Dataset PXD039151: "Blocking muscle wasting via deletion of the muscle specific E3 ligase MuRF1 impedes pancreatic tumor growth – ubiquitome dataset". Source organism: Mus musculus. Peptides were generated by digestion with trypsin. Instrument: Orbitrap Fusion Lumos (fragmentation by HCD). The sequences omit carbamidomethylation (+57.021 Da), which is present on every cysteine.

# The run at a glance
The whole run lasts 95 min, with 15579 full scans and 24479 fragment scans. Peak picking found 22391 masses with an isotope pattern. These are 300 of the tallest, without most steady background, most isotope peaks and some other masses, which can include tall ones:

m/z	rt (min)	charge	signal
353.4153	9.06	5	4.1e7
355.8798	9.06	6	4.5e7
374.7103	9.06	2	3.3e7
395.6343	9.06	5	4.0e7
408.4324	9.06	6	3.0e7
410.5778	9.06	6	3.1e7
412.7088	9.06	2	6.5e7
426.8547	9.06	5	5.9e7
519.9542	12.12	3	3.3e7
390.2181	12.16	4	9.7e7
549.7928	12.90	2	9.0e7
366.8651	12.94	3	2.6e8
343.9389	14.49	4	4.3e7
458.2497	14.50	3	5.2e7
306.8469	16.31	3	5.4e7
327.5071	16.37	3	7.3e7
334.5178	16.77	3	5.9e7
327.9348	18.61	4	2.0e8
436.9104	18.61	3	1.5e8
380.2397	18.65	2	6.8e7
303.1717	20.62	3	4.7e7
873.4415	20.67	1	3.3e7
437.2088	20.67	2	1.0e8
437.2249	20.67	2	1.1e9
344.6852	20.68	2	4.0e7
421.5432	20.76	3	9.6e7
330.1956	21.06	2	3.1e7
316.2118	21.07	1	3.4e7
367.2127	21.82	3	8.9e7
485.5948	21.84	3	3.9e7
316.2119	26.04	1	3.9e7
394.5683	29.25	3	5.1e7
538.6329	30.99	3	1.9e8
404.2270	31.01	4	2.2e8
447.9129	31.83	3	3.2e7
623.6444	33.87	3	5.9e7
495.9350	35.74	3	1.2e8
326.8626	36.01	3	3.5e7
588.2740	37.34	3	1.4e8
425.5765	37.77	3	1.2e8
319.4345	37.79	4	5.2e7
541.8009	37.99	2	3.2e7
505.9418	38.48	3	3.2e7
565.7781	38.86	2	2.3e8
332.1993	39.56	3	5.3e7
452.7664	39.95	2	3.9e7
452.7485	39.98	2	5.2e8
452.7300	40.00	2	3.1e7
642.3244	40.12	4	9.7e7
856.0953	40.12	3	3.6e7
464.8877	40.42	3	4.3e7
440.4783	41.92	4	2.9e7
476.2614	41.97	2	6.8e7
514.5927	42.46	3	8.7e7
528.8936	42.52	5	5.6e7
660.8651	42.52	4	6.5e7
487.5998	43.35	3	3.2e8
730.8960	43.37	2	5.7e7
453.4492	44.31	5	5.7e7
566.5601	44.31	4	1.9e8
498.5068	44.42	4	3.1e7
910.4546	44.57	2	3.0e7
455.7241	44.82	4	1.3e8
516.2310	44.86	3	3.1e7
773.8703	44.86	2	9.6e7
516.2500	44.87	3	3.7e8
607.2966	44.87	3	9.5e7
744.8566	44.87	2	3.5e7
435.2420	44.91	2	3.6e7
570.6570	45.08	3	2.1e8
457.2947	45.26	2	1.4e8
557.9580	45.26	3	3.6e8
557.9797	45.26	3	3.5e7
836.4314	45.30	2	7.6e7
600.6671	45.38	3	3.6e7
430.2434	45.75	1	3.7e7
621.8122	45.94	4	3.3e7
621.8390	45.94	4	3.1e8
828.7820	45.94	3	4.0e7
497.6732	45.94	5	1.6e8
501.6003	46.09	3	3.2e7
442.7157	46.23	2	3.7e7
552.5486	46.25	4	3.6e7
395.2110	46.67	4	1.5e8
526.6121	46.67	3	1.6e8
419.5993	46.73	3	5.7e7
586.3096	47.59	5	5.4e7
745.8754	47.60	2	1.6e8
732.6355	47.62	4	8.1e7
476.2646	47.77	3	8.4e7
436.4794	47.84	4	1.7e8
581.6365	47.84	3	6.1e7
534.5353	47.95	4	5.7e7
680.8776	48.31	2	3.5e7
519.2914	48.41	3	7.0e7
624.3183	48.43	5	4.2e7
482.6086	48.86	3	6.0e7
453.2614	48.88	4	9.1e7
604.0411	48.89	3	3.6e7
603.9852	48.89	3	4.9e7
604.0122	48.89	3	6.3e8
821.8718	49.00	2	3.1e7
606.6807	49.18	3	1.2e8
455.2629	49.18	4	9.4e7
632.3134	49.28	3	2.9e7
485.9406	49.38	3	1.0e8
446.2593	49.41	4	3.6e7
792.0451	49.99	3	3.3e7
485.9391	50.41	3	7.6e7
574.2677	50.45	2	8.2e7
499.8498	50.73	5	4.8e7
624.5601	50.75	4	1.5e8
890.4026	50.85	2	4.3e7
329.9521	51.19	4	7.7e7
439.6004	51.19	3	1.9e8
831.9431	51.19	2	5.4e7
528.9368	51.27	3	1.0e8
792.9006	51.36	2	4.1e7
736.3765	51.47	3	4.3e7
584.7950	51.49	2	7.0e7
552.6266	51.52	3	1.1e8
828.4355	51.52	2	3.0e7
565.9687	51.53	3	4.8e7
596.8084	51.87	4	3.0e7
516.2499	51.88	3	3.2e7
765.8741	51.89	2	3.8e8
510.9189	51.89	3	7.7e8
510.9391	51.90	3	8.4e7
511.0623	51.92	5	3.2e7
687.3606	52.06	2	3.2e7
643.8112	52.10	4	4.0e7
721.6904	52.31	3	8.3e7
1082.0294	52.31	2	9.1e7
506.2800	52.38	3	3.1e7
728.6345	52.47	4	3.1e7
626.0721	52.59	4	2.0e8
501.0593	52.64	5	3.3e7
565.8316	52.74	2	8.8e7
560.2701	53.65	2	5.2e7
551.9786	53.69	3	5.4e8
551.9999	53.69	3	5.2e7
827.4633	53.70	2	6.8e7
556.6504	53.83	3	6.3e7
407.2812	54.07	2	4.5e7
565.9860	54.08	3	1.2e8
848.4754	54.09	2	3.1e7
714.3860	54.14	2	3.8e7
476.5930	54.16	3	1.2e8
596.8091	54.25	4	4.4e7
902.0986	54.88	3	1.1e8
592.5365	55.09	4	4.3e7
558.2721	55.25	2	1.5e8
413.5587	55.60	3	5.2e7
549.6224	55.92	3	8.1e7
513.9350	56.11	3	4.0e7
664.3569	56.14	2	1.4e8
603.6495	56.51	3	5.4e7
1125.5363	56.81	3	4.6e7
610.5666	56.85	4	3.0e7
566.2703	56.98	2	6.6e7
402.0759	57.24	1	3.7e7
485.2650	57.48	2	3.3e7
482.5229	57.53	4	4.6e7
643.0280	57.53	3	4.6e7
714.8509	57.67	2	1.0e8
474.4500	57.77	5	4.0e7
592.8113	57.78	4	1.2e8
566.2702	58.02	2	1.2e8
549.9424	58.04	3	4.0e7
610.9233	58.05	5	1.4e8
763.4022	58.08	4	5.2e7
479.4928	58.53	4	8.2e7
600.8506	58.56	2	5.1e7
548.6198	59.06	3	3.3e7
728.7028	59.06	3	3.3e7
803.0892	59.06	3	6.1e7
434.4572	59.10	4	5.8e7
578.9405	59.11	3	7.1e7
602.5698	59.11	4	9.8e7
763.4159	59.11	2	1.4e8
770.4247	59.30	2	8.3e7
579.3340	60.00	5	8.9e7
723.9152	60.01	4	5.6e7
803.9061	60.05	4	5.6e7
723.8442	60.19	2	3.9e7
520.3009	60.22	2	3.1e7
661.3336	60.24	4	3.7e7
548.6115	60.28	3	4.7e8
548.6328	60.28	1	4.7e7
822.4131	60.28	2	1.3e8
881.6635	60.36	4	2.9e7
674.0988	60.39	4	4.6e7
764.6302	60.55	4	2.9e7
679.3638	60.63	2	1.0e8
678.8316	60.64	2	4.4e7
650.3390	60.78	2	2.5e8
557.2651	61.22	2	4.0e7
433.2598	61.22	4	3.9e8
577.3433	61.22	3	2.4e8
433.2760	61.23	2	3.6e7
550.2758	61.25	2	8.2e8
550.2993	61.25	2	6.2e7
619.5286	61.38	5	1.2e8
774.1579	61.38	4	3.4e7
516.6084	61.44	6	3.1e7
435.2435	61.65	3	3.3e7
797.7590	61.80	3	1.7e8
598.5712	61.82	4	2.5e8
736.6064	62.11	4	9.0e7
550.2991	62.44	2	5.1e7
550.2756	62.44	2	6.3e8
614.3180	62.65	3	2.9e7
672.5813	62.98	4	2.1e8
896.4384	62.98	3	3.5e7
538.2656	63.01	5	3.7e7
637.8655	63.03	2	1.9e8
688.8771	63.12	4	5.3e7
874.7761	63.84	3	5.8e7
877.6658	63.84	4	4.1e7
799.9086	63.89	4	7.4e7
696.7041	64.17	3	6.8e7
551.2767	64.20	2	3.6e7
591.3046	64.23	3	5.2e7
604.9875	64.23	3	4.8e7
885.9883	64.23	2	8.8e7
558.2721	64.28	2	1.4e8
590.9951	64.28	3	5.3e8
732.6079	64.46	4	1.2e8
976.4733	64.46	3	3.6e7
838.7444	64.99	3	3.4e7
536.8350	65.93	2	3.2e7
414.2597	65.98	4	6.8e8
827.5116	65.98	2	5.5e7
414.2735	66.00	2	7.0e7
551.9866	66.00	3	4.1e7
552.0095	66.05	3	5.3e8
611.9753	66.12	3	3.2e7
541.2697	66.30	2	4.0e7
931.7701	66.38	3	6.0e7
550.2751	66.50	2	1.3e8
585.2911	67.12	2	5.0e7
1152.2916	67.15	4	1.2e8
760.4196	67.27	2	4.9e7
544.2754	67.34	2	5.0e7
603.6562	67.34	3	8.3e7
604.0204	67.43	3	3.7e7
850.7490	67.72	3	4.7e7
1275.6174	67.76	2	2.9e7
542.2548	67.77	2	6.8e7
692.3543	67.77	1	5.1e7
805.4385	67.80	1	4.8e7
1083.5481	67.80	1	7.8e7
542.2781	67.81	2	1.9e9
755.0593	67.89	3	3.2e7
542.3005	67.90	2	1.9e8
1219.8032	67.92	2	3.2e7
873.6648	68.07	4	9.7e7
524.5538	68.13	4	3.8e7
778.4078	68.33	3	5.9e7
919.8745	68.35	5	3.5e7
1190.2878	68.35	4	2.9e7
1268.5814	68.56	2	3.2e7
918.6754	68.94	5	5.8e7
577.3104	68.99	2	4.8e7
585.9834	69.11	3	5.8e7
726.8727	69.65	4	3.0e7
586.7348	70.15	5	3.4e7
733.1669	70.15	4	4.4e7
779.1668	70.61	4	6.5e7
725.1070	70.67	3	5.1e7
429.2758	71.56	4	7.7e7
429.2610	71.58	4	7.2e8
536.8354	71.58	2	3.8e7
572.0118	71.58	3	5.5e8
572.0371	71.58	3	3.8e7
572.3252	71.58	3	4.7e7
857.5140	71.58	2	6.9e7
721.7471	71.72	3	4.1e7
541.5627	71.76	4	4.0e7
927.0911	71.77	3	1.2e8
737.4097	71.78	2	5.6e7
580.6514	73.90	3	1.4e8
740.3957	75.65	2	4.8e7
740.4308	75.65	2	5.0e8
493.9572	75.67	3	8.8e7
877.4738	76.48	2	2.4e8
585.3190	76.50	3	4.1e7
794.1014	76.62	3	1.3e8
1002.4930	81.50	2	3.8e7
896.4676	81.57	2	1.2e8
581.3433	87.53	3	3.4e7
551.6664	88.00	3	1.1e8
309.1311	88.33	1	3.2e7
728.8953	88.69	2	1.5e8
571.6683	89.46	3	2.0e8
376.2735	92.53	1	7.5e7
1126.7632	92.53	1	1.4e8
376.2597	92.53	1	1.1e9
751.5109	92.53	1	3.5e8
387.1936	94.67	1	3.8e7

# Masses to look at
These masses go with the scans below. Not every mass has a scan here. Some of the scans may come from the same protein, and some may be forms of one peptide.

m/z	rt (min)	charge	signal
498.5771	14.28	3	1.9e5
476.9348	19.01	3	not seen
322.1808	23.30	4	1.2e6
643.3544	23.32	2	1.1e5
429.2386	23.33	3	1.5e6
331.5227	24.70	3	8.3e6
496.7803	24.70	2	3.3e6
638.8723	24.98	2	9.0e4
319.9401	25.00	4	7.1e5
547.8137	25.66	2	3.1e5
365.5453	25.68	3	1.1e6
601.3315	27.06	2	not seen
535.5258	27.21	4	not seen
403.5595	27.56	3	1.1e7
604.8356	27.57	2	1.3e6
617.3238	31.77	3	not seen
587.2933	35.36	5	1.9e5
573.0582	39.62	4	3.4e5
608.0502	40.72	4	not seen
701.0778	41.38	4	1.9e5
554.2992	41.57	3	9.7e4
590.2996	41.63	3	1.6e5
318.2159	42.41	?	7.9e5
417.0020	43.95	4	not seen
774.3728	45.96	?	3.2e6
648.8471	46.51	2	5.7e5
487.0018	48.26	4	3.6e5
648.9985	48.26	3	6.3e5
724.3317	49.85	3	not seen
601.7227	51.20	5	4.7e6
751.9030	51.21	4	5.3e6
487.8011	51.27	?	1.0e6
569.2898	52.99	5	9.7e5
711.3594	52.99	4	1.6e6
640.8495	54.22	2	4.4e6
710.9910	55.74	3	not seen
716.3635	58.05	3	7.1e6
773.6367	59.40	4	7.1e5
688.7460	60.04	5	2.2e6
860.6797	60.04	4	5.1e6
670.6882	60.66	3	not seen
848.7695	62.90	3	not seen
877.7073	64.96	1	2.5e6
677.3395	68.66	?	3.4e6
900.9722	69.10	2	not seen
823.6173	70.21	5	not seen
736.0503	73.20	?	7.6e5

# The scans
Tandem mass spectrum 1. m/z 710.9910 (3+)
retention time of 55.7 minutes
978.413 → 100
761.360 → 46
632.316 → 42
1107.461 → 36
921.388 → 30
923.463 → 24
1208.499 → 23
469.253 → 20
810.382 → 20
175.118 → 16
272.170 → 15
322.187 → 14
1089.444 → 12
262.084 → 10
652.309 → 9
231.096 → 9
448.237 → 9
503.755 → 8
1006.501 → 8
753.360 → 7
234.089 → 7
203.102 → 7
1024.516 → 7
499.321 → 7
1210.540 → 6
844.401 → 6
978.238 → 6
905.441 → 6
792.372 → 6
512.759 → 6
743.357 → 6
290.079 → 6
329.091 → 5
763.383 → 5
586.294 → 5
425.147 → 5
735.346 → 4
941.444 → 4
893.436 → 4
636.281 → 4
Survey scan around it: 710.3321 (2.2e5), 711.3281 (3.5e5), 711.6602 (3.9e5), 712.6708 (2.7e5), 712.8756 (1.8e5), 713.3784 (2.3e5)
Matches:
- CTYKVTGLTEGCEYFFR - confident
Source protein: Titin (Ttn, A2ASS6)
Peak assignments: 175.118 (y1) | 203.102 (int TE-CO) | 231.096 (int TE) | 234.089 (a2) | 262.084 (b2) | 290.079 (int CE) | 322.187 (y2) | 425.147 (b3) | 469.253 (y3) | 503.755 (b9-H2O²⁺) | 512.759 (b9²⁺) | 632.316 (y4) | 652.309 (b5) | 735.346 (b6-H2O) | 743.357 (y5-H2O) | 753.360 (b6) | 761.360 (y5) | 792.372 (b7-H2O) | 810.382 (b7) | 905.441 (b8-H2O) | 921.388 (y6) | 923.463 (b8) | 978.413 (y7) | 1006.501 (b9-H2O) | 1024.516 (b9) | 1089.444 (y8-H2O) | 1107.461 (y8) | 1208.499 (y9)

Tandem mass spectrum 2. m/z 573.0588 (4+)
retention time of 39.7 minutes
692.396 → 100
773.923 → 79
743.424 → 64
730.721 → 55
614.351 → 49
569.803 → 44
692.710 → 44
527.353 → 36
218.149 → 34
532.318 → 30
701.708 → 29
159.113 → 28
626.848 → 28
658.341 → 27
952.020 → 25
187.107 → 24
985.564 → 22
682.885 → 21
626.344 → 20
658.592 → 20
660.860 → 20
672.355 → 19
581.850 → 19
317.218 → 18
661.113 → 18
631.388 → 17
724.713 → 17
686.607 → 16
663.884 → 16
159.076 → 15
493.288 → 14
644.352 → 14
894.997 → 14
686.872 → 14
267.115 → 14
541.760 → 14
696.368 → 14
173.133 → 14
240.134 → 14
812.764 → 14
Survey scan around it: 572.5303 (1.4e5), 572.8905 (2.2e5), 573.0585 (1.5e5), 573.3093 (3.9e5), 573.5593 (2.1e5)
Matches:
- VSAENK(+114.04)YGVGEGLKSEPIVAK - confident
Source protein: Titin (Ttn, A2ASS6)
Peak assignments: 159.076 (int SA) | 159.113 (y3²⁺) | 187.107 (b2) | 218.149 (y2) | 240.134 (b3-H2O) | 317.218 (y3) | 527.353 (y5) | 614.351 (y12²⁺) | 658.341 (b18³⁺) | 663.884 (y13²⁺) | 692.396 (y14²⁺) | 701.708 (y19³⁺) | 730.721 (y20³⁺) | 743.424 (y7) | 773.923 (y15²⁺) | 894.997 (y16²⁺) | 952.020 (y17²⁺)

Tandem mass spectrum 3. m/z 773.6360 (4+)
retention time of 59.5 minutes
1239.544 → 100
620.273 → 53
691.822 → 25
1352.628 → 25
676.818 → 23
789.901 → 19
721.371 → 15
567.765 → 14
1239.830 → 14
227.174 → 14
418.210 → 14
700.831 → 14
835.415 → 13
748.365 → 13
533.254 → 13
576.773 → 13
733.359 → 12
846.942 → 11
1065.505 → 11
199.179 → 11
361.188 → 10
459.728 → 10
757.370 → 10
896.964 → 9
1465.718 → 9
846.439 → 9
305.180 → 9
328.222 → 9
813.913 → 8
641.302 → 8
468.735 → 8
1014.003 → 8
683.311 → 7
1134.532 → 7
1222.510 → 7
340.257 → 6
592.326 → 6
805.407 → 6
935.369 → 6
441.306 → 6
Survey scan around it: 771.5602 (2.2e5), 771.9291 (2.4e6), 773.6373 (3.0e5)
Matches:
- HRANIENTESFTLLIIPECNRYDTGK - confident
Source protein: Titin (Ttn, A2ASS6)
Peak assignments: 199.179 (int LL-CO) | 227.174 (int LL) | 305.180 (y3) | 328.222 (int TLL) | 340.257 (int LLI) | 361.188 (b6²⁺) | 418.210 (b7²⁺) | 441.306 (int TLLI) | 459.728 (b8-H2O²⁺) | 468.735 (b8²⁺) | 533.254 (b9²⁺) | 567.765 (b10-H2O²⁺) | 576.773 (b10²⁺) | 592.326 (b5) | 620.273 (y10²⁺) | 641.302 (b11-H2O²⁺) | 676.818 (y11²⁺) | 691.822 (b12-H2O²⁺) | 700.831 (b12²⁺) | 721.371 (b6) | 733.359 (y12²⁺) | 748.365 (b13-H2O²⁺) | 757.370 (b13²⁺) | 789.901 (y13²⁺) | 805.407 (b14-NH3²⁺) | 813.913 (b14²⁺) | 835.415 (b7) | 846.439 (y14²⁺) | 846.942 (y14²⁺+i) | 896.964 (y15²⁺) | 1014.003 (y17²⁺) | 1065.505 (b9) | 1134.532 (b10-H2O) | 1222.510 (y10-NH3) | 1239.544 (y10) | 1352.628 (y11) | 1465.718 (y12)

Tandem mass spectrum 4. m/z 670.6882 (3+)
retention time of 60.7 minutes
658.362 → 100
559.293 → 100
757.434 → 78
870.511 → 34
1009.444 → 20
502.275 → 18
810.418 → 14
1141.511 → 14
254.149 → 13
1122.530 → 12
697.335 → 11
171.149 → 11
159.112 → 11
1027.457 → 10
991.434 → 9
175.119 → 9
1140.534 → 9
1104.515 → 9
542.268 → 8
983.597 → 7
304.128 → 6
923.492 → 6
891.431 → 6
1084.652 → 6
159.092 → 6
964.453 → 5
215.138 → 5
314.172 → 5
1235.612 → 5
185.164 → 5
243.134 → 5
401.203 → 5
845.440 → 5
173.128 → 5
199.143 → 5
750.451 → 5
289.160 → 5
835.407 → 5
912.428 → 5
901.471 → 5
Matches:
- ASIESTSSYTLLVVGNVNR - confident
Source protein: Titin (Ttn, A2ASS6)
Peak assignments: 171.149 (int VV-CO) | 175.119 (y1) | 199.143 (int VV) | 215.138 (int TL) | 243.134 (int IE) | 254.149 (b3-H2O) | 289.160 (y2) | 401.203 (b4) | 502.275 (y4) | 542.268 (y5-NH3) | 559.293 (y5) | 658.362 (y6) | 757.434 (y7) | 870.511 (y8) | 983.597 (y9) | 1009.444 (b10-H2O) | 1027.457 (b10) | 1084.652 (y10) | 1122.530 (b11-H2O) | 1140.534 (b11) | 1235.612 (b12-H2O)

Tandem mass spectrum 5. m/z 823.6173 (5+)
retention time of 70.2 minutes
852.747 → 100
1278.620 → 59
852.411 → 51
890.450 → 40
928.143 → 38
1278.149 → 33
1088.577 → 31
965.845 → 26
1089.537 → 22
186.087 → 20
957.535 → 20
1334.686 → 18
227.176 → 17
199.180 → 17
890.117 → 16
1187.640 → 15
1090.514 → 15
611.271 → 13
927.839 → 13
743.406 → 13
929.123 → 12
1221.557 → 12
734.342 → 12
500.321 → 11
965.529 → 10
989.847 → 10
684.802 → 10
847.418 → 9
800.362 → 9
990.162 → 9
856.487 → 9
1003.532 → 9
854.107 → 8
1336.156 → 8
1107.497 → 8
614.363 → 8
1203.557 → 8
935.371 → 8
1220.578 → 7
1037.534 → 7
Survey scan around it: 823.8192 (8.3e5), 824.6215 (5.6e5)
Matches:
- ANIENTESFTLLIIPECNRYDTGKFVMTIENPAGKK - fairly confident
Source protein: Titin (Ttn, A2ASS6)
Peak assignments: 186.087 (b2) | 500.321 (y5) | 614.363 (y6) | 743.406 (y7) | 852.411 (y22³⁺) | 852.747 (y22³⁺+i) | 856.487 (y8) | 890.117 (y23³⁺) | 890.450 (y23³⁺+i) | 957.535 (y9) | 1088.577 (y10) | 1107.497 (b10) | 1187.640 (y11) | 1203.557 (b11-NH3) | 1220.578 (b11)

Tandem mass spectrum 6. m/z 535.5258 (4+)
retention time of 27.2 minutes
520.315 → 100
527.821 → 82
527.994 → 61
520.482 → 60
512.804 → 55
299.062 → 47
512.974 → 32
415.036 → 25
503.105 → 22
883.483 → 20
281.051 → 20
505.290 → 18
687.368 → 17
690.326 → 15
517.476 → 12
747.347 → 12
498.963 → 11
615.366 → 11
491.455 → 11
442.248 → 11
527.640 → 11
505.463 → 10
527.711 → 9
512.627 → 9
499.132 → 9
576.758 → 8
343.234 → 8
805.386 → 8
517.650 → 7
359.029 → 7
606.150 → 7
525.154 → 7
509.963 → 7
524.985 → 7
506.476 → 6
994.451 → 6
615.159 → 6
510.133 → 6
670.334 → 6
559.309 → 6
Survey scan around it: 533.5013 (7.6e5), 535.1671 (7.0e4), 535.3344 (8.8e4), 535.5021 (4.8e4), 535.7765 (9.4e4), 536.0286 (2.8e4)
Matches:
- VSAVNHYGK(+114.04)GEPVQSEPVK - tentative
Source protein: Titin (Ttn, A2ASS6), if the peptide is right
Peak assignments: 343.234 (y3) | 442.248 (y8²⁺) | 559.309 (y5) | 687.368 (y6) | 883.483 (y8)

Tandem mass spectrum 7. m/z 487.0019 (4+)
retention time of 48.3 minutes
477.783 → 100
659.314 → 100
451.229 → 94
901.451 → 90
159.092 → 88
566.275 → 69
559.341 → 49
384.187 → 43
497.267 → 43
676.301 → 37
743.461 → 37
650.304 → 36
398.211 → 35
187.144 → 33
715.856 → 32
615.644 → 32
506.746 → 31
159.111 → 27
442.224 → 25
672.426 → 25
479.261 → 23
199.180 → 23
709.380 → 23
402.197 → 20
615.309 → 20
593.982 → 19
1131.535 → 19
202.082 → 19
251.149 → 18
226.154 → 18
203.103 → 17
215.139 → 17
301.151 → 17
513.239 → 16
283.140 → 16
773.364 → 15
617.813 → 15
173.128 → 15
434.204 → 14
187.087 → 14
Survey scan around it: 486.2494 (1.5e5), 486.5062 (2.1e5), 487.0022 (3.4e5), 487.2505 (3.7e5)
Matches:
- NSVTLIWTEPKYDGGHK - confident
Source protein: Titin (Ttn, A2ASS6)
Peak assignments: 159.092 (imm. W) | 187.144 (int TL-CO) | 202.082 (b2) | 215.139 (int TL) | 226.154 (int PK) | 283.140 (b3-H2O) | 301.151 (b3) | 384.187 (b4-H2O) | 398.211 (y4) | 402.197 (b4) | 442.224 (y8-H2O²⁺) | 451.229 (y8²⁺) | 497.267 (b5-H2O) | 506.746 (y9-H2O²⁺) | 513.239 (y5) | 566.275 (y10²⁺) | 650.304 (y11-H2O²⁺) | 659.314 (y11²⁺) | 676.301 (y6) | 715.856 (y12²⁺) | 901.451 (y8) | 1131.535 (y10)

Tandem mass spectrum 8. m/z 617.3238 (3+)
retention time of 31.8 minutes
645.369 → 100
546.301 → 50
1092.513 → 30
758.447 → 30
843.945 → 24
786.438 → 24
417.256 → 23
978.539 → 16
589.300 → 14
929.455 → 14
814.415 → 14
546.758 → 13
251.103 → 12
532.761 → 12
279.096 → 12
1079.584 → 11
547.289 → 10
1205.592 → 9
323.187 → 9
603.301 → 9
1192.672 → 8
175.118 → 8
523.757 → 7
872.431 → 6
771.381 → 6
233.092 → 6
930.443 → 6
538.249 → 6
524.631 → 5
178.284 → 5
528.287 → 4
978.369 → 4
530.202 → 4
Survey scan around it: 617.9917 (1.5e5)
Matches:
- YDGGHKLTGYIVEK(+114.04)R - confident
Source protein: Titin (Ttn, A2ASS6)
Peak assignments: 175.118 (y1) | 251.103 (a2) | 279.096 (b2) | 323.187 (y4²⁺) | 417.256 (y2) | 524.631 (y13³⁺) | 528.287 (y3-H2O) | 530.202 (b5) | 538.249 (b10-NH3²⁺) | 546.301 (y3) | 546.758 (b10²⁺) | 603.301 (b11²⁺) | 645.369 (y4) | 758.447 (y5) | 771.381 (b7) | 786.438 (y13²⁺) | 843.945 (y14²⁺) | 872.431 (b8) | 929.455 (b9) | 978.539 (y7) | 1079.584 (y8) | 1092.513 (b10) | 1192.672 (y9) | 1205.592 (b11)

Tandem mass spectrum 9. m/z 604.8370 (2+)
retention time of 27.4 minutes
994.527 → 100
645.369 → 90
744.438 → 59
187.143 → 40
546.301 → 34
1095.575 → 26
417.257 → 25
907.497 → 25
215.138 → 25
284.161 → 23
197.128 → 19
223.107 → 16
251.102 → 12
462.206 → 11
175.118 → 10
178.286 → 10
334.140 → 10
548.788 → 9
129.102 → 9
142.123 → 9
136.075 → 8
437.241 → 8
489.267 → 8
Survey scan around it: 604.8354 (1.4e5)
Matches:
- ITSYVVEK(+114.04)R - confident
Source protein: Titin (Ttn, A2ASS6)
Peak assignments: 136.075 (imm. Y) | 175.118 (y1) | 187.143 (a2) | 197.128 (b2-H2O) | 215.138 (b2) | 223.107 (int SY-CO) | 251.102 (int SY) | 284.161 (b3-H2O) | 417.257 (y2) | 546.301 (y3) | 645.369 (y4) | 744.438 (y5) | 907.497 (y6) | 994.527 (y7) | 1095.575 (y8)

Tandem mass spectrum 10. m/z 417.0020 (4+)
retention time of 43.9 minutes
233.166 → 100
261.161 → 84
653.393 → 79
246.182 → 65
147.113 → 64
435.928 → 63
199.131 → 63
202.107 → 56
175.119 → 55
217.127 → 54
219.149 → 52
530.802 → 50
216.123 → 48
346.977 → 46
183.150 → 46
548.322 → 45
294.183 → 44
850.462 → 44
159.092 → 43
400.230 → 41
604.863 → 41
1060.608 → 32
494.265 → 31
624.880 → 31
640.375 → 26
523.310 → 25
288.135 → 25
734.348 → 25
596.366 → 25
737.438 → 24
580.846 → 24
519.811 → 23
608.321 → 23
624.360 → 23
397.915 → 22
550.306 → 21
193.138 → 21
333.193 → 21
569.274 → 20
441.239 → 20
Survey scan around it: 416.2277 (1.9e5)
Matches:
- LFVPIK(+114.04)GRPAPEVK - confident
Source protein: Titin (Ttn, A2ASS6)
Peak assignments: 147.113 (y1) | 233.166 (a2) | 246.182 (y2) | 261.161 (b2) | 435.928 (y11³⁺) | 494.265 (int PAPEV) | 548.322 (y9²⁺) | 604.863 (y10²⁺) | 640.375 (y6) | 653.393 (y11²⁺)

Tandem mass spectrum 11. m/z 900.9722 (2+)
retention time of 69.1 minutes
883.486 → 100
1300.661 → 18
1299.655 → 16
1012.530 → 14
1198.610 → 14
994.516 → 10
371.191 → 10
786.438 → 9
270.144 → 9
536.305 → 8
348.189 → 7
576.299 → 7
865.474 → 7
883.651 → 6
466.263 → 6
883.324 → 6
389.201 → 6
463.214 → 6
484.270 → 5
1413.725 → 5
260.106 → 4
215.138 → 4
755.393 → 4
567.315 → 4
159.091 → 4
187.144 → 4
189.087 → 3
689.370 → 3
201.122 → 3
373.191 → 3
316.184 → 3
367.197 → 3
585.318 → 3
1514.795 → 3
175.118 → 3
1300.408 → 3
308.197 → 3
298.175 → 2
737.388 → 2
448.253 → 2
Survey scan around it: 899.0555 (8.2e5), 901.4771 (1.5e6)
Matches:
- TSVTLTWEPPLLDGGSK - confident
Source protein: Titin (Ttn, A2ASS6)
Peak assignments: 159.091 (imm. W) | 187.144 (int TL-CO) | 189.087 (b2) | 201.122 (int VT) | 215.138 (int TL) | 270.144 (b3-H2O) | 298.175 (int TLT-H2O) | 308.197 (int PPL) | 316.184 (int TLT) | 348.189 (y4) | 371.191 (b4-H2O) | 389.201 (b4) | 463.214 (y5) | 484.270 (b5-H2O) | 536.305 (int PPLLD) | 576.299 (y6) | 585.318 (b6-H2O) | 786.438 (y8) | 865.474 (y9-H2O) | 883.486 (y9) | 994.516 (y10-H2O) | 1012.530 (y10) | 1198.610 (y11) | 1299.655 (y12) | 1300.661 (y12+i)

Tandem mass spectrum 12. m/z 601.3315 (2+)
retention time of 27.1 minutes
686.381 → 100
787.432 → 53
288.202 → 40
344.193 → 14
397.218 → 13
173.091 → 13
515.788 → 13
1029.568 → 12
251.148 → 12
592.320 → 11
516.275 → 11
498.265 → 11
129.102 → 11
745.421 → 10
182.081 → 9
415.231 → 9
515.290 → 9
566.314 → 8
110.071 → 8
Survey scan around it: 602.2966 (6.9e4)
Matches:
- ATK(+114.04)TPVSDLR - fairly confident
Source protein: Titin (Ttn, A2ASS6)
Peak assignments: 173.091 (b2) | 288.202 (y2) | 344.193 (int TK(+114.04)) | 397.218 (b3-H2O) | 415.231 (b3) | 498.265 (b4-H2O) | 515.290 (y8²⁺) | 516.275 (b4) | 592.320 (precursor-H2O²⁺) | 686.381 (y6) | 787.432 (y7) | 1029.568 (y8)

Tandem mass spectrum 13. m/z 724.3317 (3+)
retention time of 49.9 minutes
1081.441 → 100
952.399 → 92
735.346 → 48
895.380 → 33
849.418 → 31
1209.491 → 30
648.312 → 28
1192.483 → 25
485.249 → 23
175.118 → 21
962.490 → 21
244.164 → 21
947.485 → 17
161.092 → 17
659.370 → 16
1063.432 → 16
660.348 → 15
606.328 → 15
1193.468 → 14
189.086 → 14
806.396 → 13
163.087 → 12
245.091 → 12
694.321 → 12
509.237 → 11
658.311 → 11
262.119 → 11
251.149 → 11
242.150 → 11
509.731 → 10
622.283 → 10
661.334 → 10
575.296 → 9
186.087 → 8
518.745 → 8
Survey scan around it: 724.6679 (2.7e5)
Matches:
- TSW(+3.99)KVDQLQEGCSYYFR - fairly confident
Source protein: Titin (Ttn, A2ASS6)
Peak assignments: 161.092 (a2) | 175.118 (y1) | 189.086 (b2) | 242.150 (int QL) | 485.249 (y3) | 606.328 (b5) | 648.312 (y4) | 735.346 (y5) | 849.418 (b7) | 895.380 (y6) | 952.399 (y7) | 962.490 (b8) | 1063.432 (y8-H2O) | 1081.441 (y8) | 1192.483 (y9-NH3) | 1209.491 (y9)

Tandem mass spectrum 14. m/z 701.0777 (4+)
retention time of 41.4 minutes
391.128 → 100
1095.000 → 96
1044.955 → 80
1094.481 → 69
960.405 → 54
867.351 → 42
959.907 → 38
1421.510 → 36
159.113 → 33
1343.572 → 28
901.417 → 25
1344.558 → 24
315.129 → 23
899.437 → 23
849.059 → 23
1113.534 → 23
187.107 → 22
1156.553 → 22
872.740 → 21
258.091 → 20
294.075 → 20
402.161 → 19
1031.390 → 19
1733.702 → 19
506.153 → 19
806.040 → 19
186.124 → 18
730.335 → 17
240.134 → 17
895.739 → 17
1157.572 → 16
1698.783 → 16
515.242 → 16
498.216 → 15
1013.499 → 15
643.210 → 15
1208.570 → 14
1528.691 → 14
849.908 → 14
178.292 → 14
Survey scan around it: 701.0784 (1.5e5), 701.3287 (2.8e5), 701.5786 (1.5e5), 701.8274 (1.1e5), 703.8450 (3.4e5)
Matches:
- VSAENIVGIGKPSKPSECYAAHDPCD - fairly confident
Source protein: Titin (Ttn, A2ASS6)
Peak assignments: 159.113 (a2) | 186.124 (int GK) | 187.107 (b2) | 240.134 (b3-H2O) | 258.091 (int PC) | 294.075 (y2) | 315.129 (int AEN) | 391.128 (y3) | 402.161 (int SAEN) | 506.153 (y4) | 643.210 (y5) | 867.351 (y15²⁺) | 901.417 (y25³⁺) | 959.907 (y17²⁺) | 960.405 (y17²⁺+i) | 1044.955 (y19²⁺) | 1094.481 (y20²⁺) | 1421.510 (y12) | 1733.702 (y15)

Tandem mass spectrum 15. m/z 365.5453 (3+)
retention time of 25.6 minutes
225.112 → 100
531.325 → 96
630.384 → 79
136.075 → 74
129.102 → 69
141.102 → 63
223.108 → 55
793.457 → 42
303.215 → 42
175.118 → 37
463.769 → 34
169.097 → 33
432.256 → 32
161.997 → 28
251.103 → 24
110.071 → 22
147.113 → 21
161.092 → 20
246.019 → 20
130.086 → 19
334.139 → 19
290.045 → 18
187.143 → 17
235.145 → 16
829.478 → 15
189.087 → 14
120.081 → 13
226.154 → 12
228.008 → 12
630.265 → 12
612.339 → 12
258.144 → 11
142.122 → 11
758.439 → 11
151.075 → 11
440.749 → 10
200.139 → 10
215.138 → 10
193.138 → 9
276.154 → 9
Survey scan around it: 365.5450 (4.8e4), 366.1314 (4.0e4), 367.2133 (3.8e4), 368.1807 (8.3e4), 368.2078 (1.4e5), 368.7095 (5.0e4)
Compared with scan 9, the neutral mass is about 114.05 Da lighter. Shared peaks include scan 9's b2 and y1. Moved by the same mass: scan 9's y2 to 303.215, y3 to 432.256, y4 to 531.325, y6 to 793.457.
Matches:
- ITSYVVEKR - confident
Source protein: Titin (Ttn, A2ASS6)
Peak assignments: 136.075 (imm. Y) | 175.118 (y1) | 187.143 (a2) | 215.138 (b2) | 303.215 (y2) | 432.256 (y3) | 440.749 (y7²⁺) | 531.325 (y4) | 793.457 (y6)

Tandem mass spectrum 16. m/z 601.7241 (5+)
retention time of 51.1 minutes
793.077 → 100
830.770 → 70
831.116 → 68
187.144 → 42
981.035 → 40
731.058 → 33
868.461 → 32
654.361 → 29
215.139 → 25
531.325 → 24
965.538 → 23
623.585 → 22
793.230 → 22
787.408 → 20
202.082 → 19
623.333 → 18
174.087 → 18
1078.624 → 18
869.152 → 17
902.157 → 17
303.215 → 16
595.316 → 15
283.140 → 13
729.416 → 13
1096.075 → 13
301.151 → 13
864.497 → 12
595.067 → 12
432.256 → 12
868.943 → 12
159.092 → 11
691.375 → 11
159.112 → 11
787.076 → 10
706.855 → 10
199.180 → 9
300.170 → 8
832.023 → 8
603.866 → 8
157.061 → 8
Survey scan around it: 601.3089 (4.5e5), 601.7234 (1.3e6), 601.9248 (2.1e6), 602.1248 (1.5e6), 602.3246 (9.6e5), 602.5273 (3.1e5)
Compared with scan 7, the neutral mass is about 1059.61 Da heavier. The peaks in common include that scan's b2 and b3. Moved by the same mass, divided by the ion's charge: that scan's y8²⁺ to 981.035 (y17²⁺ here), y10²⁺ to 1096.075 (y19²⁺ here).
Matches:
- NSVTLIWTEPKYDGGHKLTGYIVEKR - confident
Source protein: Titin (Ttn, A2ASS6)
Peak assignments: 159.092 (imm. W) | 174.087 (a2) | 187.144 (int TL-CO) | 202.082 (b2) | 215.139 (int TL) | 283.140 (b3-H2O) | 300.170 (int IW) | 301.151 (b3) | 303.215 (y2) | 432.256 (y3) | 531.325 (y4) | 603.866 (y10²⁺) | 654.361 (y17³⁺) | 729.416 (y13²⁺) | 731.058 (y19³⁺) | 793.077 (y20³⁺) | 830.770 (y21³⁺) | 864.497 (y7) | 868.461 (y15²⁺) | 902.157 (y23³⁺) | 965.538 (y8) | 981.035 (y17²⁺) | 1078.624 (y9) | 1096.075 (y19²⁺)

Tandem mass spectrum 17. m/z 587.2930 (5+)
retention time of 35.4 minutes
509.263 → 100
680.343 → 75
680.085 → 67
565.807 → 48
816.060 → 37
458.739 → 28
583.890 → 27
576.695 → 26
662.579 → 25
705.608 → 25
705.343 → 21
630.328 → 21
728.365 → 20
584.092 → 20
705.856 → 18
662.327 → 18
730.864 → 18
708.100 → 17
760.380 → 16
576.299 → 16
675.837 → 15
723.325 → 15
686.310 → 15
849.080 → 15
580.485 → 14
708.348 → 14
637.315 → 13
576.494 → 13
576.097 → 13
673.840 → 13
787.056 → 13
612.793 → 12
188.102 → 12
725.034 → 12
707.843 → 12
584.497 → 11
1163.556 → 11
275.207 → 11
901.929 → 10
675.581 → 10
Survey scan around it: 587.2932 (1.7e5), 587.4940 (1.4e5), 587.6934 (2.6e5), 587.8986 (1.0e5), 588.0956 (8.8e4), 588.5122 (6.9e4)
Matches:
- NTATVSWKRPTDDGGSEITGYHVERR - fairly confident
Source protein: Titin (Ttn, A2ASS6)
Peak assignments: 188.102 (a2) | 458.739 (y7²⁺) | 509.263 (y8²⁺) | 565.807 (y9²⁺) | 583.890 (precursor-NH3⁵⁺) | 584.092 (precursor-NH3⁵⁺+i) | 630.328 (y10²⁺) | 673.840 (y11²⁺) | 725.034 (y19³⁺) | 730.864 (y13²⁺) | 787.056 (y20³⁺) | 816.060 (y21³⁺) | 849.080 (y22³⁺) | 901.929 (b17²⁺)

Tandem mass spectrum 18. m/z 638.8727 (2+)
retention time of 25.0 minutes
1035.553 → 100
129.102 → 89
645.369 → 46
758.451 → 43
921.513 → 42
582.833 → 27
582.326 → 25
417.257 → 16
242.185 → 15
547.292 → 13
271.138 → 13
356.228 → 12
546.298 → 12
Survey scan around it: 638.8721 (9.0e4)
Matches:
- IKNYIVEK(+114.04)R - confident
Source protein: Titin (Ttn, A2ASS6)
Peak assignments: 242.185 (b2) | 356.228 (b3) | 417.257 (y2) | 546.298 (y3) | 582.326 (y8²⁺) | 582.833 (y8²⁺+i) | 645.369 (y4) | 758.451 (y5) | 921.513 (y6) | 1035.553 (y7)

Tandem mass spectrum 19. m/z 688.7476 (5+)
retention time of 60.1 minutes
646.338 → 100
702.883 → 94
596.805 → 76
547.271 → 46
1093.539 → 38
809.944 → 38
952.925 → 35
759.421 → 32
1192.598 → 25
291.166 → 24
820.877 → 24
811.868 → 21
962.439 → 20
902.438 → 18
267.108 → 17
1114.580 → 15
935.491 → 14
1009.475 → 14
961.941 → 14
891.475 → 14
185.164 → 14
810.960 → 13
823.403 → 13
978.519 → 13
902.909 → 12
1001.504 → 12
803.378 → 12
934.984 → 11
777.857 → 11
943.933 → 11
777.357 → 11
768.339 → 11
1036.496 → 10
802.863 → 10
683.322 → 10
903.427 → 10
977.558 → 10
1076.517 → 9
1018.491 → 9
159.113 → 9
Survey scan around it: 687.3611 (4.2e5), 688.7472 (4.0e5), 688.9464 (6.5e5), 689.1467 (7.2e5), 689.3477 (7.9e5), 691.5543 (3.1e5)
Matches:
- EHGESLDKASIESTSSYTLLVVGNVNRFDSGK - fairly confident
Source protein: Titin (Ttn, A2ASS6)
Peak assignments: 267.108 (b2) | 291.166 (y3) | 547.271 (y10²⁺) | 596.805 (y11²⁺) | 646.338 (y12²⁺) | 683.322 (b13-H2O²⁺) | 702.883 (y13²⁺) | 759.421 (y14²⁺) | 777.357 (b15-H2O²⁺) | 777.857 (b15-NH3²⁺) | 809.944 (y15²⁺) | 820.877 (b16-H2O²⁺) | 823.403 (y7) | 891.475 (y16²⁺) | 902.909 (b17-NH3²⁺) | 934.984 (y17²⁺) | 935.491 (y17²⁺+i) | 952.925 (b18-H2O²⁺) | 961.941 (b18²⁺) | 962.439 (b18²⁺+i) | 978.519 (y18²⁺) | 1009.475 (b19-H2O²⁺) | 1018.491 (b19²⁺) | 1076.517 (y10-NH3) | 1093.539 (y10) | 1192.598 (y11)

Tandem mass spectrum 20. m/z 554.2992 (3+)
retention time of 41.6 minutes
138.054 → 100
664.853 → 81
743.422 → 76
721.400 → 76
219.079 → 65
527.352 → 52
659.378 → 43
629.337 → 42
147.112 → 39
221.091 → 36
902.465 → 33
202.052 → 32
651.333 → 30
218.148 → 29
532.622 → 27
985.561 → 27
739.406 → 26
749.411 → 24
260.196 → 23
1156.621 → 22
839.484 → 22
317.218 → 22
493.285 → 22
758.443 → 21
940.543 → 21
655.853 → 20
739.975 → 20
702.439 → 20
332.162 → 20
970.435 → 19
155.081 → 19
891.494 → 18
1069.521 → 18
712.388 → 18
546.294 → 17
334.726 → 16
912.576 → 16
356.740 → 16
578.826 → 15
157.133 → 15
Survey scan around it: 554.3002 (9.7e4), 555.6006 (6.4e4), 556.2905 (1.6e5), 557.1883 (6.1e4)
Compared with scan 2, this peptide measures about 628.33 Da lighter. Shared peaks include that scan's y2, y3, y5 and y7.
Matches:
- YGVGEGLK(+114.04)SEPIVAK - confident
Source protein: Titin (Ttn, A2ASS6)
Peak assignments: 147.112 (y1) | 218.148 (y2) | 221.091 (b2) | 317.218 (y3) | 493.285 (y8²⁺) | 527.352 (y5) | 712.388 (y13-NH3²⁺) | 743.422 (y7) | 749.411 (y14²⁺) | 985.561 (y8)

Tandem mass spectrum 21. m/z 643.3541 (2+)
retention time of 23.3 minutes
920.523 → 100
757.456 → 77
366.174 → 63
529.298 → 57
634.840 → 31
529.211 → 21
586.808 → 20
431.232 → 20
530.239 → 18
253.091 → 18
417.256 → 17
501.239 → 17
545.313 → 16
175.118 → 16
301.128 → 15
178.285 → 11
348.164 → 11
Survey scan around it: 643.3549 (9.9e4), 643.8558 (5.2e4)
Matches:
- IDHYIVQK(+114.04)R - confident
Source protein: Titin (Ttn, A2ASS6)
Peak assignments: 175.118 (y1) | 253.091 (int DH) | 301.128 (int HY) | 348.164 (b3-H2O) | 366.174 (b3) | 417.256 (y2) | 529.298 (y7²⁺) | 545.313 (y3) | 586.808 (y8²⁺) | 634.840 (precursor-NH3²⁺) | 757.456 (y5) | 920.523 (y6)

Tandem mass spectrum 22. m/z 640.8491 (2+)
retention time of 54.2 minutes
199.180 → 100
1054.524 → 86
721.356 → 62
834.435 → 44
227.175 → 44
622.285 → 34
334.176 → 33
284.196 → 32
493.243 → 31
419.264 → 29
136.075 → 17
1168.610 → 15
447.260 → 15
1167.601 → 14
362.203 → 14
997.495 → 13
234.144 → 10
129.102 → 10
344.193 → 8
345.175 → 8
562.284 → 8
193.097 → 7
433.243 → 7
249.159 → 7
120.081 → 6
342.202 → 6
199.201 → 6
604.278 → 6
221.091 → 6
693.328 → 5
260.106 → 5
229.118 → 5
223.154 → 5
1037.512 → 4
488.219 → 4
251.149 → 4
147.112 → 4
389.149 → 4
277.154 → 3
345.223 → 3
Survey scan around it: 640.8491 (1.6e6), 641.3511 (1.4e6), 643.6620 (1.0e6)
Matches:
- ILGYIVEMQSK - confident
Source protein: Titin (Ttn, A2ASS6)
Peak assignments: 129.102 (y1-H2O) | 136.075 (imm. Y) | 147.112 (y1) | 193.097 (int GY-CO) | 199.180 (a2) | 221.091 (int GY) | 227.175 (b2) | 229.118 (int VE) | 234.144 (y2) | 249.159 (int YI-CO) | 260.106 (int MQ) | 277.154 (int YI) | 284.196 (b3) | 334.176 (int LGY) | 342.202 (int IVE) | 344.193 (y3-H2O) | 345.175 (y3-NH3) | 362.203 (y3) | 389.149 (int EMQ) | 419.264 (a4) | 433.243 (int GYIV) | 447.260 (b4) | 488.219 (int VEMQ) | 493.243 (y4) | 604.278 (y5-H2O) | 622.285 (y5) | 721.356 (y6) | 834.435 (y7) | 997.495 (y8) | 1054.524 (y9) | 1167.601 (y10) | 1168.610 (y10+i)

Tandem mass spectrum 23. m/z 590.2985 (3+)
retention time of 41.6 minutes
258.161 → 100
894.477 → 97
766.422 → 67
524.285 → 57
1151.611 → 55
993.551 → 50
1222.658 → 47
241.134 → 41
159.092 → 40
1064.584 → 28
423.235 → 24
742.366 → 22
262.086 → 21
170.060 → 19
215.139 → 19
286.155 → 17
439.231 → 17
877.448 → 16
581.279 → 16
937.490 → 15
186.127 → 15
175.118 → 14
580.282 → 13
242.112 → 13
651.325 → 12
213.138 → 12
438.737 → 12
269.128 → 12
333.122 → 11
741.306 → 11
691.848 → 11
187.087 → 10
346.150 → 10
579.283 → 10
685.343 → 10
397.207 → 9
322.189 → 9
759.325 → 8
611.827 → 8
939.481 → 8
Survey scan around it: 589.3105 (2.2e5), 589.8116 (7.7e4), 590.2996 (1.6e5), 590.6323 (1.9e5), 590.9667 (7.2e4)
Matches:
- WVTCASAVQK(+114.04)TTFR - confident
Source protein: Titin (Ttn, A2ASS6)
Peak assignments: 159.092 (imm. W) | 175.118 (y1) | 258.161 (a2) | 262.086 (int TC) | 286.155 (b2) | 322.189 (y2) | 333.122 (int TCA) | 423.235 (y3) | 438.737 (y6-H2O²⁺) | 439.231 (y6-NH3²⁺) | 524.285 (y4) | 611.827 (y10²⁺) | 691.848 (y11²⁺) | 742.366 (y12²⁺) | 766.422 (y5) | 877.448 (y6-NH3) | 894.477 (y6) | 993.551 (y7) | 1064.584 (y8) | 1151.611 (y9) | 1222.658 (y10)

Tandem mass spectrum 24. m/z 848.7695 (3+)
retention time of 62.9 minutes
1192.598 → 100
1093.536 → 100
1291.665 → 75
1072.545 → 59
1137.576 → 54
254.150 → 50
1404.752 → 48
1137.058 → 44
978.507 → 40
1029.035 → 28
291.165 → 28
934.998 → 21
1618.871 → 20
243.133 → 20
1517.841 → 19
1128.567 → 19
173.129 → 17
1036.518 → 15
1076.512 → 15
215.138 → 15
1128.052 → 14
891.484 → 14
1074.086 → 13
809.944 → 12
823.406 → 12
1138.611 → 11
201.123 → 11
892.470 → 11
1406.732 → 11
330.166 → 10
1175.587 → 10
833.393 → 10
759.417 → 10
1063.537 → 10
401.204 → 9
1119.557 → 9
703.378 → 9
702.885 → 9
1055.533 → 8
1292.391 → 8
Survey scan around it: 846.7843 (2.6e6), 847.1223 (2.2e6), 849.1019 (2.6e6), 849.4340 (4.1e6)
Relative to scan 4, this peptide measures about 534.24 Da heavier. Shared peaks include that scan's b4. Shifted by that mass: scan 4's y2 to 823.406 (y7 here), y4 to 1036.518 (y9 here), y5 to 1093.536 (y10 here), y6 to 1192.598 (y11 here), y7 to 1291.665 (y12 here).
Matches:
- ASIESTSSYTLLVVGNVNRFDSGK - confident
Source protein: Titin (Ttn, A2ASS6)
Peak assignments: 173.129 (int SI-CO) | 201.123 (int SI) | 215.138 (int TL) | 243.133 (int IE) | 254.150 (b3-H2O) | 291.165 (y3) | 330.166 (int SIE) | 401.204 (b4) | 702.885 (y13²⁺) | 759.417 (y14²⁺) | 809.944 (y15²⁺) | 823.406 (y7) | 891.484 (y16²⁺) | 934.998 (y17²⁺) | 978.507 (y18²⁺) | 1029.035 (y19²⁺) | 1036.518 (y9) | 1063.537 (y20-H2O²⁺) | 1072.545 (y20²⁺) | 1076.512 (y10-NH3) | 1093.536 (y10) | 1128.052 (y21-H2O²⁺) | 1128.567 (y21-NH3²⁺) | 1137.058 (y21²⁺) | 1175.587 (y11-NH3) | 1192.598 (y11) | 1291.665 (y12) | 1404.752 (y13) | 1517.841 (y14) | 1618.871 (y15)

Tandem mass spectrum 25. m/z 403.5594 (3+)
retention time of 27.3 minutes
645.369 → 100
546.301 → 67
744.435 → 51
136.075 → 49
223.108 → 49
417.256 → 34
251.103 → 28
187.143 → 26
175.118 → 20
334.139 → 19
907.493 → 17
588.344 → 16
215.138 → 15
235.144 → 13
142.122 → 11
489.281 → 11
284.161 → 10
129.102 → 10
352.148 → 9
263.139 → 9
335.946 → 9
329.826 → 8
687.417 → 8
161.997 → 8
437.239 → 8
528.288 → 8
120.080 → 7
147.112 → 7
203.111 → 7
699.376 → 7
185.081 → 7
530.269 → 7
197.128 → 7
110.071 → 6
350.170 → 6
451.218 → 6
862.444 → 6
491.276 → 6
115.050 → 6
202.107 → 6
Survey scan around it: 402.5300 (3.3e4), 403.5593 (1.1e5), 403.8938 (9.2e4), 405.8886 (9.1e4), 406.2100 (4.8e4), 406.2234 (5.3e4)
Same neutral mass as scan 9, in a different charge state and at about the same time. The peaks in common include scan 9's b2, y1, y2, y3, y4, y5 and y6.
Matches:
- ITSYVVEK(+114.04)R - confident
Source protein: Titin (Ttn, A2ASS6)
Peak assignments: 136.075 (imm. Y) | 175.118 (y1) | 187.143 (a2) | 197.128 (b2-H2O) | 215.138 (b2) | 223.108 (int SY-CO) | 235.144 (int YV-CO) | 251.103 (int SY) | 263.139 (int YV) | 284.161 (b3-H2O) | 334.139 (int TSY-H2O) | 350.170 (int SYV) | 352.148 (int TSY) | 417.256 (y2) | 451.218 (int TSYV) | 528.288 (y3-H2O) | 546.301 (y3) | 645.369 (y4) | 744.435 (y5) | 907.493 (y6)

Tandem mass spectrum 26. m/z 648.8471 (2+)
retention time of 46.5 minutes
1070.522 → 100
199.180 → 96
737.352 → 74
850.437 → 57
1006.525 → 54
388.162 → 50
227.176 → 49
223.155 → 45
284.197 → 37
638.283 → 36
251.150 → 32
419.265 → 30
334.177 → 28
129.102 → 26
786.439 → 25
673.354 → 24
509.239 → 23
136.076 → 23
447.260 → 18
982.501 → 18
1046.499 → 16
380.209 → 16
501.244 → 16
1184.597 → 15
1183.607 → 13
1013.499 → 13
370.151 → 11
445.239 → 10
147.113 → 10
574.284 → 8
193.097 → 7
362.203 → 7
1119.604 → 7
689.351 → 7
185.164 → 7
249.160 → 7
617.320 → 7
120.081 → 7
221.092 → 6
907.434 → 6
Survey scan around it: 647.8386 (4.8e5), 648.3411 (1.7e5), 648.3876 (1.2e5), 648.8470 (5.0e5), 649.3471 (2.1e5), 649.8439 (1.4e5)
Relative to scan 22, this peptide measures about 16.00 Da heavier. The peaks in common include scan 22's b2, b3, b4, y1 and y3. Moved by the same mass: scan 22's y4 to 509.239, y5 to 638.283, y6 to 737.352, y7 to 850.437, y8 to 1013.499.
Matches:
- ILGYIVEM(+15.99)QSK - confident
Source protein: Titin (Ttn, A2ASS6)
Peak assignments: 129.102 (y1-H2O) | 136.076 (imm. Y) | 147.113 (y1) | 193.097 (int GY-CO) | 199.180 (a2) | 221.092 (int GY) | 227.176 (b2) | 284.197 (b3) | 334.177 (int LGY) | 362.203 (y3) | 419.265 (a4) | 445.239 (y4-CH4SO) | 447.260 (b4) | 509.239 (y4) | 574.284 (y5-CH4SO) | 638.283 (y5) | 673.354 (y6-CH4SO) | 737.352 (y6) | 786.439 (y7-CH4SO) | 850.437 (y7) | 1006.525 (y9-CH4SO) | 1013.499 (y8) | 1070.522 (y9) | 1119.604 (y10-CH4SO) | 1183.607 (y10)

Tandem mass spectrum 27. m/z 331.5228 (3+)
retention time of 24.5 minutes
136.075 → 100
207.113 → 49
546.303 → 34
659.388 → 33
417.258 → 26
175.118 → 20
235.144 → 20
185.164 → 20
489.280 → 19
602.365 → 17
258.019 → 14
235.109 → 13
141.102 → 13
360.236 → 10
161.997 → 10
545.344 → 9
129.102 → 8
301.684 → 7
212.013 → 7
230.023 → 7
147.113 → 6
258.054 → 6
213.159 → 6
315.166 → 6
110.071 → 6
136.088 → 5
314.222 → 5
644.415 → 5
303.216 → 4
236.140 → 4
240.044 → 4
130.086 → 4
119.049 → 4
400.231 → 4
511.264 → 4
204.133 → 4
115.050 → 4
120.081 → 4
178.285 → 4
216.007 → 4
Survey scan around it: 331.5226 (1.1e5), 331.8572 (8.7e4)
Matches:
- AYVLEK(+114.04)R - confident
Source protein: Titin (Ttn, A2ASS6)
Peak assignments: 136.075 (imm. Y) | 175.118 (y1) | 185.164 (int VL-CO) | 207.113 (a2) | 213.159 (int VL) | 235.109 (b2) | 400.231 (y2-NH3) | 417.258 (y2) | 546.303 (y3) | 659.388 (y4)

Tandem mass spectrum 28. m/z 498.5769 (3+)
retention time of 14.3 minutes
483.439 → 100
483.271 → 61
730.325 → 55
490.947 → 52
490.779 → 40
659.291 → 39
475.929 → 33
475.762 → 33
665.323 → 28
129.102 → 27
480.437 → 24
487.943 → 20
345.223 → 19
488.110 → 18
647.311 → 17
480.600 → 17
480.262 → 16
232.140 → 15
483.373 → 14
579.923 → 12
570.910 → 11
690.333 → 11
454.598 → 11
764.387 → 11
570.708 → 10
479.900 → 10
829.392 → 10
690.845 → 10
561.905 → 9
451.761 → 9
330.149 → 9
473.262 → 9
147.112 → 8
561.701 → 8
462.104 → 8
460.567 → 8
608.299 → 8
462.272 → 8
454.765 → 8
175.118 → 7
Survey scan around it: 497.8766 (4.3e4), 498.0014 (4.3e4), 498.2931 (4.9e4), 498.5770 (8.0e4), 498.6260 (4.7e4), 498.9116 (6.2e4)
Matches:
- K(+114.04)AYSTVATNCHK - fairly confident
Source protein: Titin (Ttn, A2ASS6)
Peak assignments: 129.102 (y1-H2O) | 147.112 (y1) | 330.149 (y5²⁺) | 647.311 (b5-H2O) | 659.291 (y5) | 665.323 (b5) | 730.325 (y6) | 764.387 (b6) | 829.392 (y7)

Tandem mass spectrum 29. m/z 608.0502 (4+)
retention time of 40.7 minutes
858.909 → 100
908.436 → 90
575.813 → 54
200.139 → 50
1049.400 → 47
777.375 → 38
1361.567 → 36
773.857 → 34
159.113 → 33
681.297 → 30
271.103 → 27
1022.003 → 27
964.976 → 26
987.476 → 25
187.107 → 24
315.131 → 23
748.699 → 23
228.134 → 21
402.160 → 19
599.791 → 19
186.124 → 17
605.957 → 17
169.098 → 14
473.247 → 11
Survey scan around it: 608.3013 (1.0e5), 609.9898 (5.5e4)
Compared with scan 14, the neutral mass is about 372.11 Da lighter. Recurring here: that scan's b2. Moved by the same mass, divided by the ion's charge: scan 14's y5 to 271.103 (y2 here), y12 to 1049.400 (y9 here), y15 to 1361.567 (y12 here), y15²⁺ to 681.297 (y12²⁺ here), y17²⁺ to 773.857 (y14²⁺ here).
Matches:
- VSAENIVGIGKPSKPSECYAAHD - fairly confident
Source protein: Titin (Ttn, A2ASS6)
Peak assignments: 159.113 (a2) | 169.098 (b2-H2O) | 186.124 (int GK) | 187.107 (b2) | 200.139 (int NI-CO) | 228.134 (int NI) | 271.103 (y2) | 315.131 (int AEN) | 402.160 (int SAEN) | 605.957 (y17³⁺) | 681.297 (y12²⁺) | 773.857 (y14²⁺) | 777.375 (y22³⁺) | 858.909 (y16²⁺) | 908.436 (y17²⁺) | 964.976 (y18²⁺) | 1022.003 (y19²⁺) | 1049.400 (y9) | 1361.567 (y12)

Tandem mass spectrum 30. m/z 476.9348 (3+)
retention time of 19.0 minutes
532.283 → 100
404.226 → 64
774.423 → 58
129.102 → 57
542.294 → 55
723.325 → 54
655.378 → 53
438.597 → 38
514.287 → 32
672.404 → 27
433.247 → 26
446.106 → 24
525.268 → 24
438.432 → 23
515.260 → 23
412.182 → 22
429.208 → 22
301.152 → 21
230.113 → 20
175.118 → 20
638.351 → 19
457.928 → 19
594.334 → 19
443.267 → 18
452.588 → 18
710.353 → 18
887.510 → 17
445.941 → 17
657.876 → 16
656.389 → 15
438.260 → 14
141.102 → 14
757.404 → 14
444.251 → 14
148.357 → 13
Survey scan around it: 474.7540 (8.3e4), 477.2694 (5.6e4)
Matches:
- KGDQILK(+114.04)QTQR - confident
Source protein: Titin (Ttn, A2ASS6)
Peak assignments: 175.118 (y1) | 230.113 (int QT) | 301.152 (b3) | 404.226 (y3) | 412.182 (b4-NH3) | 429.208 (b4) | 444.251 (y6²⁺) | 515.260 (y4-NH3) | 525.268 (b5-NH3) | 532.283 (y4) | 542.294 (b5) | 638.351 (b6-NH3) | 655.378 (b6) | 757.404 (y5-NH3) | 774.423 (y5) | 887.510 (y6)

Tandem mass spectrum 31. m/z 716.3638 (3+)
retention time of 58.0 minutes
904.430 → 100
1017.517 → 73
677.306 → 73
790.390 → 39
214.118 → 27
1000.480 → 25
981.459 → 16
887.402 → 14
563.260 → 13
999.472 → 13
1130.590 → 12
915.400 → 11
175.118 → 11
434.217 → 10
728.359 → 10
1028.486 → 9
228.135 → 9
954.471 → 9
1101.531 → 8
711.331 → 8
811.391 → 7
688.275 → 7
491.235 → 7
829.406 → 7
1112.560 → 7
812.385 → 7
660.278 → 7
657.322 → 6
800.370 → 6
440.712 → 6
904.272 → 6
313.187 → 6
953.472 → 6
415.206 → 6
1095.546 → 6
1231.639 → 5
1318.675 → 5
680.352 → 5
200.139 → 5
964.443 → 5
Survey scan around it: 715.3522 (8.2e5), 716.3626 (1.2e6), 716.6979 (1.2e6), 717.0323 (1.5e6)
Matches:
- VNVENTATSTILNINECVR - confident
Source protein: Titin (Ttn, A2ASS6)
Peak assignments: 175.118 (y1) | 200.139 (int LN-CO) | 214.118 (b2) | 228.135 (int LN) | 313.187 (b3) | 434.217 (y3) | 563.260 (y4) | 657.322 (b6) | 660.278 (y5-NH3) | 677.306 (y5) | 711.331 (b7-NH3) | 728.359 (b7) | 790.390 (y6) | 811.391 (b8-H2O) | 812.385 (b8-NH3) | 829.406 (b8) | 887.402 (y7-NH3) | 904.430 (y7) | 999.472 (b10-H2O) | 1000.480 (y8-NH3) | 1017.517 (y8) | 1112.560 (b11-H2O) | 1231.639 (y10) | 1318.675 (y11)

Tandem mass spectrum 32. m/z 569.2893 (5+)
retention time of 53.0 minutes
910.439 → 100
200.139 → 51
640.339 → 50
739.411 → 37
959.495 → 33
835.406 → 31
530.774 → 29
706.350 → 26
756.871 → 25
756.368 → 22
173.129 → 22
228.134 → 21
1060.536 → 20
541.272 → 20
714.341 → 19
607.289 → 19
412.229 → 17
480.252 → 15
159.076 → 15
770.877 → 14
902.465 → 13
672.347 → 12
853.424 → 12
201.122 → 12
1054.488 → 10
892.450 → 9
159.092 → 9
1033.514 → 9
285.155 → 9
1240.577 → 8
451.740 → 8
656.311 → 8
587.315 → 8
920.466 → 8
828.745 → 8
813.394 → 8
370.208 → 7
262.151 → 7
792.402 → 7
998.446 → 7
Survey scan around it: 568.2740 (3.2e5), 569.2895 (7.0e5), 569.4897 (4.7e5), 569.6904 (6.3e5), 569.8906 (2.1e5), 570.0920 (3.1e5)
Matches:
- SASLAWGKPHYDGGLEITGYVVEHQK - fairly confident
Source protein: Titin (Ttn, A2ASS6)
Peak assignments: 159.076 (b2) | 159.092 (imm. W) | 173.129 (int SL-CO) | 201.122 (int SL) | 228.134 (int GGL) | 370.208 (y6²⁺) | 412.229 (y3) | 451.740 (y7²⁺) | 480.252 (y8²⁺) | 530.774 (y9²⁺) | 541.272 (y4) | 587.315 (y10²⁺) | 640.339 (y5) | 714.341 (b14²⁺) | 739.411 (y6) | 770.877 (b15²⁺) | 828.745 (y22³⁺) | 835.406 (b16²⁺) | 902.465 (y7) | 959.495 (y8) | 1060.536 (y9)

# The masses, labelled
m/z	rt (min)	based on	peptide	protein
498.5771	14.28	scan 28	K(+114.04)AYSTVATNCHK	Ttn
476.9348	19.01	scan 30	KGDQILK(+114.04)QTQR	Ttn
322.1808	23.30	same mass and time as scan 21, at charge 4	IDHYIVQK(+114.04)R	Ttn
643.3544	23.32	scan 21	IDHYIVQK(+114.04)R	Ttn
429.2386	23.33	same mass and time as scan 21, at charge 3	IDHYIVQK(+114.04)R	Ttn
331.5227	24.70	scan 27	AYVLEK(+114.04)R	Ttn
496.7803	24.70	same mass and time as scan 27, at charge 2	AYVLEK(+114.04)R	Ttn
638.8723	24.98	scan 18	IKNYIVEK(+114.04)R	Ttn
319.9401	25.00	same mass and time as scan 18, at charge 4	IKNYIVEK(+114.04)R	Ttn
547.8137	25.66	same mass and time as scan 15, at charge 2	ITSYVVEKR	Ttn
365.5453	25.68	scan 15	ITSYVVEKR	Ttn
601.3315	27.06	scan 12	ATK(+114.04)TPVSDLR	Ttn
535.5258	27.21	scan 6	VSAVNHYGK(+114.04)GEPVQSEPVK (uncertain)	Ttn, if the peptide is right
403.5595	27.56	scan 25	ITSYVVEK(+114.04)R	Ttn
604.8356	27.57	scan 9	ITSYVVEK(+114.04)R	Ttn
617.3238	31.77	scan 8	YDGGHKLTGYIVEK(+114.04)R	Ttn
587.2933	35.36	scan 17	NTATVSWKRPTDDGGSEITGYHVERR	Ttn
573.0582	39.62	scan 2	VSAENK(+114.04)YGVGEGLKSEPIVAK	Ttn
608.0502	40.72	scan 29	VSAENIVGIGKPSKPSECYAAHD	Ttn
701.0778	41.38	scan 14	VSAENIVGIGKPSKPSECYAAHDPCD	Ttn
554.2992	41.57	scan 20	YGVGEGLK(+114.04)SEPIVAK	Ttn
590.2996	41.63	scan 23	WVTCASAVQK(+114.04)TTFR	Ttn
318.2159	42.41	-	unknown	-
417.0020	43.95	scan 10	LFVPIK(+114.04)GRPAPEVK	Ttn
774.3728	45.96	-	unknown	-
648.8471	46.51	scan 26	ILGYIVEM(+15.99)QSK	Ttn
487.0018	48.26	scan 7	NSVTLIWTEPKYDGGHK	Ttn
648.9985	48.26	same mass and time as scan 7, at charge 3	NSVTLIWTEPKYDGGHK	Ttn
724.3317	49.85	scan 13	TSW(+3.99)KVDQLQEGCSYYFR	Ttn
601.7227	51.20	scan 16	NSVTLIWTEPKYDGGHKLTGYIVEKR	Ttn
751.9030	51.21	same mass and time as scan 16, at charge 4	NSVTLIWTEPKYDGGHKLTGYIVEKR	Ttn
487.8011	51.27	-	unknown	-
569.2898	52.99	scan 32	SASLAWGKPHYDGGLEITGYVVEHQK	Ttn
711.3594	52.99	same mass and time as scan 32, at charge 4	SASLAWGKPHYDGGLEITGYVVEHQK	Ttn
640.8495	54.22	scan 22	ILGYIVEMQSK	Ttn
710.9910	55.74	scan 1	CTYKVTGLTEGCEYFFR	Ttn
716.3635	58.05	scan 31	VNVENTATSTILNINECVR	Ttn
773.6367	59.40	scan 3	HRANIENTESFTLLIIPECNRYDTGK	Ttn
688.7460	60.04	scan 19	EHGESLDKASIESTSSYTLLVVGNVNRFDSGK	Ttn
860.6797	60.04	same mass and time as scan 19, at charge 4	EHGESLDKASIESTSSYTLLVVGNVNRFDSGK	Ttn
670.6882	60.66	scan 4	ASIESTSSYTLLVVGNVNR	Ttn
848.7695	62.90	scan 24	ASIESTSSYTLLVVGNVNRFDSGK	Ttn
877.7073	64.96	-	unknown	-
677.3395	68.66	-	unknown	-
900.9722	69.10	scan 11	TSVTLTWEPPLLDGGSK	Ttn
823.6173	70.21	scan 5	ANIENTESFTLLIIPECNRYDTGKFVMTIENPAGKK	Ttn
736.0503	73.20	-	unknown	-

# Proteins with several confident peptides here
- Scans 1, 2, 3, 4, 5, 7, 8, 9, 10, 11, 12, 13, 14, 15, 16, 17, 18, 19, 20, 21, 22, 23, 24, 25, 26, 27, 28, 29, 30, 31 and 32: 28 peptides of Titin (Ttn, A2ASS6). These scans cover residues 21912-21925, 21939-21959, 22077-22102, 22295-22301, 22375-22400, 22410-22419, 22477-22502, 22608-22645, 22713-22729, 22890-22919, 23177-23185, 23376-23384, 23669-23682, 23686-23717, 23755-23780, 23785-23813, 23869-23879 and 24204-24229 of its 35213 residues. Scan 6 may belong here too.